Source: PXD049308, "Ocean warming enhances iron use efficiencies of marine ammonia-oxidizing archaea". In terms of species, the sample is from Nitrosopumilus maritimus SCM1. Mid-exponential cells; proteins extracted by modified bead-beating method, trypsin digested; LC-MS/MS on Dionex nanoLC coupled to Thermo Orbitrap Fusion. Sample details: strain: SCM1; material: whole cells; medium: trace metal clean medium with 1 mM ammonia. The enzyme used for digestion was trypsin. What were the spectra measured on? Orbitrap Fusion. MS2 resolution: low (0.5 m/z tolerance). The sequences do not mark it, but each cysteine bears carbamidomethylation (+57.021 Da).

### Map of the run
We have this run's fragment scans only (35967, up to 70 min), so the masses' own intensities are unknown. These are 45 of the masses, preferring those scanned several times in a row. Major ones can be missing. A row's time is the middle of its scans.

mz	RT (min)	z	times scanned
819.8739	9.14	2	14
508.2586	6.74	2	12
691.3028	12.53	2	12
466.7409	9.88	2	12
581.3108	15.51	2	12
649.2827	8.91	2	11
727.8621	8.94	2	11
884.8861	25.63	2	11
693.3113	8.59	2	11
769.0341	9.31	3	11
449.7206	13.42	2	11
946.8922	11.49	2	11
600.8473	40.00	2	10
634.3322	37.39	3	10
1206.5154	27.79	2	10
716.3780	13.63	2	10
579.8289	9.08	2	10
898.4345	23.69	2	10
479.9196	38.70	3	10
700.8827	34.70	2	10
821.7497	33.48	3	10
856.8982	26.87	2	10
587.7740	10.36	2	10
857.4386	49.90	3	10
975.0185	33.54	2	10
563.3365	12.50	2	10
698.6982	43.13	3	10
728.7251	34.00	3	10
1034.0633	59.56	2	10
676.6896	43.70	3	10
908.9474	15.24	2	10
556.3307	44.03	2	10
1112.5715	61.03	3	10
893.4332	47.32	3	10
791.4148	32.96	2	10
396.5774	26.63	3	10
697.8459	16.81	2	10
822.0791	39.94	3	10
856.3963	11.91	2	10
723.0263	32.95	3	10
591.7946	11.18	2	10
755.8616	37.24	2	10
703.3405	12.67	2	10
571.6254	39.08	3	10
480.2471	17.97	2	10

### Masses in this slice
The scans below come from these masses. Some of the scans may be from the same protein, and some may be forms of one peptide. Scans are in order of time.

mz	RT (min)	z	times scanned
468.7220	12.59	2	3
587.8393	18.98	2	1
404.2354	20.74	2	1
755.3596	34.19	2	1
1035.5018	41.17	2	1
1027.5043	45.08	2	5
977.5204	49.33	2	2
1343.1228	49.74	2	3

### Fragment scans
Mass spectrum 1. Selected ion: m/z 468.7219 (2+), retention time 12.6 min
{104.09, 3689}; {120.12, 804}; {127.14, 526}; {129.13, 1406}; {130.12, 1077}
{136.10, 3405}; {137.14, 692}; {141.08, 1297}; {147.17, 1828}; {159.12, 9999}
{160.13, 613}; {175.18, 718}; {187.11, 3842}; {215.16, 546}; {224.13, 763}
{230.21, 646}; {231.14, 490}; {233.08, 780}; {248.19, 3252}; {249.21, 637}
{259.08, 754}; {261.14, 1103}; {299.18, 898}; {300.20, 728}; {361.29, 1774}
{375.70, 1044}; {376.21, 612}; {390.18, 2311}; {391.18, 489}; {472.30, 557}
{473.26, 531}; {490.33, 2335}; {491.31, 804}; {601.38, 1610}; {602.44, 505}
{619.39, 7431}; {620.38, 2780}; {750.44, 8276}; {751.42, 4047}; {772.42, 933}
Candidate peptides:
- DAMEEITK: 99%
From: Probable transaldolase (tal, A9A413)
Labelled peaks:
{104.09, 3689} immonium M; {120.12, 804} none; {127.14, 526} none; {129.13, 1406} y(1)-H2O+; {130.12, 1077} none
{136.10, 3405} none; {137.14, 692} none; {141.08, 1297} none; {147.17, 1828} y(1)+; {159.12, 9999} a(2)+
{160.13, 613} none; {175.18, 718} none; {187.11, 3842} b(2)+; {215.16, 546} none; {224.13, 763} none
{230.21, 646} y(2)-H2O+; {231.14, 490} none; {233.08, 780} none; {248.19, 3252} y(2)+; {249.21, 637} none
{259.08, 754} none; {261.14, 1103} none; {299.18, 898} none; {300.20, 728} none; {361.29, 1774} y(3)+
{375.70, 1044} y(6)++; {376.21, 612} none; {390.18, 2311} none; {391.18, 489} none; {472.30, 557} y(4)-H2O+
{473.26, 531} none; {490.33, 2335} y(4)+; {491.31, 804} y(4)+ isotope; {601.38, 1610} y(5)-H2O+; {602.44, 505} none
{619.39, 7431} y(5)+; {620.38, 2780} y(5)+ isotope; {750.44, 8276} y(6)+; {751.42, 4047} y(6)+ isotope; {772.42, 933} b(7)-H2O+

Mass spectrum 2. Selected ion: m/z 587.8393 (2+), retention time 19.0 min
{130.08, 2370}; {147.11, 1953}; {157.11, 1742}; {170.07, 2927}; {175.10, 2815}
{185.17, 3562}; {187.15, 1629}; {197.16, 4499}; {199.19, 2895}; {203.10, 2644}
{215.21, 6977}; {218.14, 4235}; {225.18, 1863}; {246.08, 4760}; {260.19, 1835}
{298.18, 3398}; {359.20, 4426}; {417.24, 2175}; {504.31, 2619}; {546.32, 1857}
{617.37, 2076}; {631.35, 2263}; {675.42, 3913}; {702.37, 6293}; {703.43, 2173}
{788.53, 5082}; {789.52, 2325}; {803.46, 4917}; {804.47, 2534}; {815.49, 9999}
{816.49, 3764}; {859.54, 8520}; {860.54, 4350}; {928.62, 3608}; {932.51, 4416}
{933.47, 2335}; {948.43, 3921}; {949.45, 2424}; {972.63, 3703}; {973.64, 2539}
Candidate peptides:
- TTIALETQGIK: 99%
From: Uroporphyrinogen III synthase HEM4 (Nmar_0493, A9A1A3)
Labelled peaks:
{130.08, 2370} y(1)-NH3+; {147.11, 1953} y(1)+; {157.11, 1742} none; {170.07, 2927} none; {175.10, 2815} a(2)+
{185.17, 3562} b(2)-H2O+; {187.15, 1629} none; {197.16, 4499} none; {199.19, 2895} none; {203.10, 2644} b(2)+
{215.21, 6977} none; {218.14, 4235} none; {225.18, 1863} none; {246.08, 4760} none; {260.19, 1835} y(2)+
{298.18, 3398} b(3)-H2O+; {359.20, 4426} none; {417.24, 2175} none; {504.31, 2619} none; {546.32, 1857} y(5)+
{617.37, 2076} none; {631.35, 2263} none; {675.42, 3913} y(6)+; {702.37, 6293} none; {703.43, 2173} none
{788.53, 5082} y(7)+; {789.52, 2325} y(7)+ isotope; {803.46, 4917} none; {804.47, 2534} none; {815.49, 9999} none
{816.49, 3764} none; {859.54, 8520} y(8)+; {860.54, 4350} y(8)+ isotope; {928.62, 3608} none; {932.51, 4416} none
{933.47, 2335} none; {948.43, 3921} none; {949.45, 2424} none; {972.63, 3703} y(9)+; {973.64, 2539} y(9)+ isotope

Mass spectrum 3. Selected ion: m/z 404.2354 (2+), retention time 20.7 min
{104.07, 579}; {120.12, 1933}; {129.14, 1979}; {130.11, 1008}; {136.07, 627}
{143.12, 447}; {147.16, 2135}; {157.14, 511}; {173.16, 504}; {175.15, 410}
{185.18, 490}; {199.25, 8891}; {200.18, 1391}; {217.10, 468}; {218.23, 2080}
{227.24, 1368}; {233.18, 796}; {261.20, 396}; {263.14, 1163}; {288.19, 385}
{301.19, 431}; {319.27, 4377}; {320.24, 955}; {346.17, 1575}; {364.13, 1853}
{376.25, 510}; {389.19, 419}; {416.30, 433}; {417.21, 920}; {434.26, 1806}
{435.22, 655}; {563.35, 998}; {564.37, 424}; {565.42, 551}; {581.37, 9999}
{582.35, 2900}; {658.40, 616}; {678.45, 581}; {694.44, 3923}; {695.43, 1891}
Candidate peptides:
- LLFDTAK: 99%
From: Uroporphyrinogen III synthase HEM4 (Nmar_0493, A9A1A3)
Labelled peaks:
{104.07, 579} none; {120.12, 1933} immonium F; {129.14, 1979} y(1)-H2O+; {130.11, 1008} none; {136.07, 627} none
{143.12, 447} none; {147.16, 2135} y(1)+; {157.14, 511} none; {173.16, 504} none; {175.15, 410} none
{185.18, 490} none; {199.25, 8891} a(2)+; {200.18, 1391} none; {217.10, 468} none; {218.23, 2080} y(2)+
{227.24, 1368} b(2)+; {233.18, 796} none; {261.20, 396} none; {263.14, 1163} none; {288.19, 385} none
{301.19, 431} y(3)-H2O+; {319.27, 4377} y(3)+; {320.24, 955} none; {346.17, 1575} a(3)+; {364.13, 1853} none
{376.25, 510} none; {389.19, 419} none; {416.30, 433} y(4)-H2O+; {417.21, 920} y(4)-NH3+; {434.26, 1806} y(4)+
{435.22, 655} y(4)+ isotope; {563.35, 998} y(5)-H2O+; {564.37, 424} none; {565.42, 551} none; {581.37, 9999} y(5)+
{582.35, 2900} y(5)+ isotope; {658.40, 616} none; {678.45, 581} none; {694.44, 3923} y(6)+; {695.43, 1891} y(6)+ isotope

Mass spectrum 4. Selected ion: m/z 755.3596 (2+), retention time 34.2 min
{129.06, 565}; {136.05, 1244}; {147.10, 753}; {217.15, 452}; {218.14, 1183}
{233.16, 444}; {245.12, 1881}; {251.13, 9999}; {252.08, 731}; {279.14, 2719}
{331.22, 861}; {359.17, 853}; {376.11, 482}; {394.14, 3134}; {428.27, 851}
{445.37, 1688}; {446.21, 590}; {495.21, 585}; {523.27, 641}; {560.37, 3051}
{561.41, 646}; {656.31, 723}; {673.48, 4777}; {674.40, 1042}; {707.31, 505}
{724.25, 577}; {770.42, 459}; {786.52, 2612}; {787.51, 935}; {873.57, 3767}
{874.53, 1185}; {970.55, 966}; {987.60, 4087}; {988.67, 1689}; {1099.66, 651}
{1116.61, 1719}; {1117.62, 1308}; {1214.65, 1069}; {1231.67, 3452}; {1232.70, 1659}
Candidate peptides:
- DYDENSLLDNLAK: 99%
From: Uroporphyrinogen III synthase HEM4 (Nmar_0493, A9A1A3)
Labelled peaks:
{129.06, 565} y(1)-H2O+; {136.05, 1244} immonium Y; {147.10, 753} y(1)+; {217.15, 452} none; {218.14, 1183} y(2)+
{233.16, 444} none; {245.12, 1881} none; {251.13, 9999} a(2)+; {252.08, 731} none; {279.14, 2719} b(2)+
{331.22, 861} y(3)+; {359.17, 853} none; {376.11, 482} b(3)-H2O+; {394.14, 3134} b(3)+; {428.27, 851} y(4)-NH3+ or y(8)-H2O++
{445.37, 1688} y(4)+; {446.21, 590} y(4)+ isotope; {495.21, 585} a(4)+; {523.27, 641} b(4)+; {560.37, 3051} y(5)+
{561.41, 646} y(5)+ isotope; {656.31, 723} y(6)-NH3+; {673.48, 4777} y(6)+; {674.40, 1042} y(6)+ isotope; {707.31, 505} b(6)-NH3+
{724.25, 577} b(6)+; {770.42, 459} none; {786.52, 2612} y(7)+; {787.51, 935} y(7)+ isotope; {873.57, 3767} y(8)+
{874.53, 1185} y(8)+ isotope; {970.55, 966} y(9)-NH3+; {987.60, 4087} y(9)+; {988.67, 1689} y(9)+ isotope; {1099.66, 651} y(10)-NH3+
{1116.61, 1719} y(10)+; {1117.62, 1308} y(10)+ isotope; {1214.65, 1069} y(11)-NH3+; {1231.67, 3452} y(11)+; {1232.70, 1659} y(11)+ isotope

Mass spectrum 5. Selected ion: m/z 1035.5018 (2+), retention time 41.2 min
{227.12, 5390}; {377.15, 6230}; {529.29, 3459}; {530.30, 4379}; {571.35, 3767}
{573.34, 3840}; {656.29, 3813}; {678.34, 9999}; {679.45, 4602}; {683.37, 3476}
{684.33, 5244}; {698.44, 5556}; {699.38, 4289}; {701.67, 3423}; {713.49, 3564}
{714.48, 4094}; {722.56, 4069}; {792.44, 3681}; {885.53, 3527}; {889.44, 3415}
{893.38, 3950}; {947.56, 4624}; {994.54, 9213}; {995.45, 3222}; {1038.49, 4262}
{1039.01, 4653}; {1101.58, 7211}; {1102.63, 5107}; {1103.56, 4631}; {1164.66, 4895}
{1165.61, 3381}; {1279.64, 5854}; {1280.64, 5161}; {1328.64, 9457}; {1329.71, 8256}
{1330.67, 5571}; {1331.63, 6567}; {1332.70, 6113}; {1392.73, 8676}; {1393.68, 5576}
Candidate peptides:
- FNDMGLLDGITTNPSLM[+15.9949]SK: 90%
From: Probable transaldolase (tal, A9A413)
Labelled peaks:
{227.12, 5390} none; {377.15, 6230} b(3)+; {529.29, 3459} none; {530.30, 4379} none; {571.35, 3767} none
{573.34, 3840} none; {656.29, 3813} none; {678.34, 9999} y(6)+ or b(6)+; {679.45, 4602} none; {683.37, 3476} none
{684.33, 5244} none; {698.44, 5556} none; {699.38, 4289} none; {701.67, 3423} none; {713.49, 3564} none
{714.48, 4094} none; {722.56, 4069} none; {792.44, 3681} y(7)+; {885.53, 3527} none; {889.44, 3415} b(8)-NH3+
{893.38, 3950} y(8)+; {947.56, 4624} none; {994.54, 9213} y(9)+; {995.45, 3222} y(9)+ isotope; {1038.49, 4262} none
{1039.01, 4653} none; {1101.58, 7211} none; {1102.63, 5107} none; {1103.56, 4631} none; {1164.66, 4895} y(11)+
{1165.61, 3381} y(11)+ isotope; {1279.64, 5854} y(12)+; {1280.64, 5161} y(12)+ isotope; {1328.64, 9457} none; {1329.71, 8256} none
{1330.67, 5571} none; {1331.63, 6567} none; {1332.70, 6113} none; {1392.73, 8676} y(13)+; {1393.68, 5576} y(13)+ isotope

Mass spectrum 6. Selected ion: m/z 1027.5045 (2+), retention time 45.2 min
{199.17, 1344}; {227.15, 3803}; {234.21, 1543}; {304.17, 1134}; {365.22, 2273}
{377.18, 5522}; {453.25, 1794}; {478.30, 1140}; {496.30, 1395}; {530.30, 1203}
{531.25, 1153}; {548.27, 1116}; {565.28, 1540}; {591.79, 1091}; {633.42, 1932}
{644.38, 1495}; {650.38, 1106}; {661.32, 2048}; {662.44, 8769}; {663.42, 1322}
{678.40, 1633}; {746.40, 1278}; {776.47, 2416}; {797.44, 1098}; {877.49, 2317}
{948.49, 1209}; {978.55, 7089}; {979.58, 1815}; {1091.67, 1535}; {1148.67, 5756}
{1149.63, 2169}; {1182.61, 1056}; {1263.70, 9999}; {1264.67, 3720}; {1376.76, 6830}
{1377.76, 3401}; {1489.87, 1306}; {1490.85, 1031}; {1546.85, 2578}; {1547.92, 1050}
Compared with scan 5, the neutral mass is about 15.99 Da lighter. Shared peaks include scan 5's b(3)+. Shifted by that mass: scan 5's y(7)+ to 776.47, y(8)+ to 877.49, y(9)+ to 978.55, y(11)+ to 1148.67, y(12)+ to 1263.70.
Candidate peptides:
- FNDMGLLDGITTNPSLMSK: 99%
From: Probable transaldolase (tal, A9A413)
Labelled peaks:
{199.17, 1344} none; {227.15, 3803} none; {234.21, 1543} y(2)+ or a(2)+; {304.17, 1134} none; {365.22, 2273} y(3)+
{377.18, 5522} b(3)+; {453.25, 1794} none; {478.30, 1140} y(4)+; {496.30, 1395} none; {530.30, 1203} none
{531.25, 1153} none; {548.27, 1116} b(5)-NH3+; {565.28, 1540} b(5)+ or y(5)+; {591.79, 1091} none; {633.42, 1932} none
{644.38, 1495} y(6)-H2O+; {650.38, 1106} a(6)+; {661.32, 2048} b(6)-NH3+; {662.44, 8769} y(6)+; {663.42, 1322} y(6)+ isotope
{678.40, 1633} b(6)+; {746.40, 1278} none; {776.47, 2416} y(7)+; {797.44, 1098} none; {877.49, 2317} y(8)+
{948.49, 1209} none; {978.55, 7089} y(9)+; {979.58, 1815} y(9)+ isotope; {1091.67, 1535} y(10)+; {1148.67, 5756} y(11)+
{1149.63, 2169} y(11)+ isotope; {1182.61, 1056} none; {1263.70, 9999} y(12)+; {1264.67, 3720} y(12)+ isotope; {1376.76, 6830} y(13)+
{1377.76, 3401} y(13)+ isotope; {1489.87, 1306} y(14)+; {1490.85, 1031} y(14)+ isotope; {1546.85, 2578} y(15)+; {1547.92, 1050} y(15)+ isotope

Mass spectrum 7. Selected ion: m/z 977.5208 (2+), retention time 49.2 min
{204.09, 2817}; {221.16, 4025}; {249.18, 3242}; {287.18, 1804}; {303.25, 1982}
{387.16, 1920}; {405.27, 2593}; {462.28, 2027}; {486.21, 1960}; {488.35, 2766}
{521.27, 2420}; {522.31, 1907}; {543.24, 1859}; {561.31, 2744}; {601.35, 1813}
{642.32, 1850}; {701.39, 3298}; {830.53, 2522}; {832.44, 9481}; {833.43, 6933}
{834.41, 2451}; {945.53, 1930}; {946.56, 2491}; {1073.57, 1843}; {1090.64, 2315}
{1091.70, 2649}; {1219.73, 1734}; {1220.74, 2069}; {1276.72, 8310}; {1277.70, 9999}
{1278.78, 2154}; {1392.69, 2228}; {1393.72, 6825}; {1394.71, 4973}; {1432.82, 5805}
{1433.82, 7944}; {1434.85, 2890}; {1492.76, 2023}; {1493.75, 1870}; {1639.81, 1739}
Candidate peptides:
- TFSSVGVGELFTQLNAVGK: 99%
From: Uroporphyrinogen III synthase HEM4 (Nmar_0493, A9A1A3)
Labelled peaks:
{204.09, 2817} y(2)+; {221.16, 4025} a(2)+; {249.18, 3242} b(2)+; {287.18, 1804} none; {303.25, 1982} y(3)+
{387.16, 1920} none; {405.27, 2593} b(4)-H2O+; {462.28, 2027} none; {486.21, 1960} none; {488.35, 2766} y(5)+
{521.27, 2420} none; {522.31, 1907} b(5)+; {543.24, 1859} none; {561.31, 2744} b(6)-H2O+; {601.35, 1813} y(6)+
{642.32, 1850} none; {701.39, 3298} none; {830.53, 2522} y(8)+; {832.44, 9481} none; {833.43, 6933} none
{834.41, 2451} none; {945.53, 1930} none; {946.56, 2491} none; {1073.57, 1843} y(10)-NH3+; {1090.64, 2315} y(10)+
{1091.70, 2649} none; {1219.73, 1734} y(11)+; {1220.74, 2069} none; {1276.72, 8310} y(12)+; {1277.70, 9999} none
{1278.78, 2154} none; {1392.69, 2228} none; {1393.72, 6825} none; {1394.71, 4973} none; {1432.82, 5805} y(14)+
{1433.82, 7944} none; {1434.85, 2890} none; {1492.76, 2023} none; {1493.75, 1870} none; {1639.81, 1739} none

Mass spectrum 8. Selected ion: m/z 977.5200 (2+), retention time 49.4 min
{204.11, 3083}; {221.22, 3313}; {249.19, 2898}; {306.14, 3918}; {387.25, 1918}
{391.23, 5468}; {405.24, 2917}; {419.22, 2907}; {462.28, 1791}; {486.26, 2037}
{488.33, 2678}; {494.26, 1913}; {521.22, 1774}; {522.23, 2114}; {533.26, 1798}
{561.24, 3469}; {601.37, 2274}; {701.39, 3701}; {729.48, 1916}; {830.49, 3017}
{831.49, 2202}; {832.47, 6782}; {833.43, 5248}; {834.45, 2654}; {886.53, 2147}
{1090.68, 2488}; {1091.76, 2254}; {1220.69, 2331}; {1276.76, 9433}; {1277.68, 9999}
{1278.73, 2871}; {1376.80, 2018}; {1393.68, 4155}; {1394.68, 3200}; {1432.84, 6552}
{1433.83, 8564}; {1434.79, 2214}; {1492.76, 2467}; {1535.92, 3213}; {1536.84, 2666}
The same precursor as scan 7 and at about the same time. Recurring here: scan 7's b(5)+, y(2)+, y(5)+, y(6)+, y(8)+, y(10)+, y(12)+ and y(14)+.
Candidate peptides:
- TFSSVGVGELFTQLNAVGK: 99%
From: Uroporphyrinogen III synthase HEM4 (Nmar_0493, A9A1A3)
Labelled peaks:
{204.11, 3083} y(2)+; {221.22, 3313} a(2)+; {249.19, 2898} b(2)+; {306.14, 3918} none; {387.25, 1918} none
{391.23, 5468} none; {405.24, 2917} b(4)-H2O+; {419.22, 2907} none; {462.28, 1791} none; {486.26, 2037} none
{488.33, 2678} y(5)+; {494.26, 1913} a(5)+; {521.22, 1774} none; {522.23, 2114} b(5)+; {533.26, 1798} none
{561.24, 3469} b(6)-H2O+; {601.37, 2274} y(6)+; {701.39, 3701} none; {729.48, 1916} y(7)+; {830.49, 3017} y(8)+
{831.49, 2202} none; {832.47, 6782} none; {833.43, 5248} none; {834.45, 2654} none; {886.53, 2147} none
{1090.68, 2488} y(10)+; {1091.76, 2254} none; {1220.69, 2331} none; {1276.76, 9433} y(12)+; {1277.68, 9999} none
{1278.73, 2871} none; {1376.80, 2018} none; {1393.68, 4155} none; {1394.68, 3200} none; {1432.84, 6552} y(14)+
{1433.83, 8564} none; {1434.79, 2214} none; {1492.76, 2467} none; {1535.92, 3213} none; {1536.84, 2666} none

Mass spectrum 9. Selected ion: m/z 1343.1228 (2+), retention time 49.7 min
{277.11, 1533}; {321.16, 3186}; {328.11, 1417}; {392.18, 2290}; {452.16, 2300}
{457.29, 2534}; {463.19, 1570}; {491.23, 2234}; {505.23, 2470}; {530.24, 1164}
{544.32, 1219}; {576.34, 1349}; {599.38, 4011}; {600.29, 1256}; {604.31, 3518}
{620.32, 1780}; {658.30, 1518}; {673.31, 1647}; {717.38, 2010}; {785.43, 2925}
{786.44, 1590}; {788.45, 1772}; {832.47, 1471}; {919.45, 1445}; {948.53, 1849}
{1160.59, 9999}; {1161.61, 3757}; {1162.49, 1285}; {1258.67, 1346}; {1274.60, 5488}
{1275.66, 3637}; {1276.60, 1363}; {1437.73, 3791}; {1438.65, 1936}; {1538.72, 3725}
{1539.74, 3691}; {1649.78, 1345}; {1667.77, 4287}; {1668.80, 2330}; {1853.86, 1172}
Candidate peptides:
- IVDEFLDSVETYNPDYSVFMSSK: 99%
From: Uroporphyrinogen III synthase HEM4 (Nmar_0493, A9A1A3)
Labelled peaks:
{277.11, 1533} none; {321.16, 3186} y(3)+; {328.11, 1417} b(3)+; {392.18, 2290} none; {452.16, 2300} y(4)+
{457.29, 2534} b(4)+; {463.19, 1570} none; {491.23, 2234} none; {505.23, 2470} none; {530.24, 1164} none
{544.32, 1219} none; {576.34, 1349} a(5)+; {599.38, 4011} y(5)+; {600.29, 1256} y(5)+ isotope; {604.31, 3518} b(5)+
{620.32, 1780} none; {658.30, 1518} none; {673.31, 1647} none; {717.38, 2010} b(6)+; {785.43, 2925} y(7)+
{786.44, 1590} y(7)+ isotope; {788.45, 1772} none; {832.47, 1471} b(7)+; {919.45, 1445} b(8)+; {948.53, 1849} y(8)+
{1160.59, 9999} y(10)+; {1161.61, 3757} y(10)+ isotope; {1162.49, 1285} none; {1258.67, 1346} none; {1274.60, 5488} y(11)+
{1275.66, 3637} y(11)+ isotope; {1276.60, 1363} none; {1437.73, 3791} y(12)+; {1438.65, 1936} y(12)+ isotope; {1538.72, 3725} y(13)+
{1539.74, 3691} y(13)+ isotope; {1649.78, 1345} y(14)-H2O+; {1667.77, 4287} y(14)+; {1668.80, 2330} y(14)+ isotope; {1853.86, 1172} y(16)+

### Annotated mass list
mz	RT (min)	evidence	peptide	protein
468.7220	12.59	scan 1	DAMEEITK	tal
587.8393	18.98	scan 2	TTIALETQGIK	Uroporphyrinogen III synthase HEM4 (A9A1A3)
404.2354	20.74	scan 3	LLFDTAK	Uroporphyrinogen III synthase HEM4 (A9A1A3)
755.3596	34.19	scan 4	DYDENSLLDNLAK	Uroporphyrinogen III synthase HEM4 (A9A1A3)
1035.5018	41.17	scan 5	FNDMGLLDGITTNPSLM[+15.9949]SK	tal
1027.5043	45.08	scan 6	FNDMGLLDGITTNPSLMSK	tal
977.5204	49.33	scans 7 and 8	TFSSVGVGELFTQLNAVGK	Uroporphyrinogen III synthase HEM4 (A9A1A3)
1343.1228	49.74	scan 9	IVDEFLDSVETYNPDYSVFMSSK	Uroporphyrinogen III synthase HEM4 (A9A1A3)

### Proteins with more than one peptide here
- Scans 1, 5 and 6: 2 peptides of Probable transaldolase (tal, A9A413). These scans cover residues 16-34 and 41-48 of its 222 residues.
- Scans 2, 3, 4, 7, 8 and 9: 5 peptides of Uroporphyrinogen III synthase HEM4 (Nmar_0493, A9A1A3). These scans cover residues 45-67, 71-77, 101-111, 119-137 and 212-224 of its 267 residues.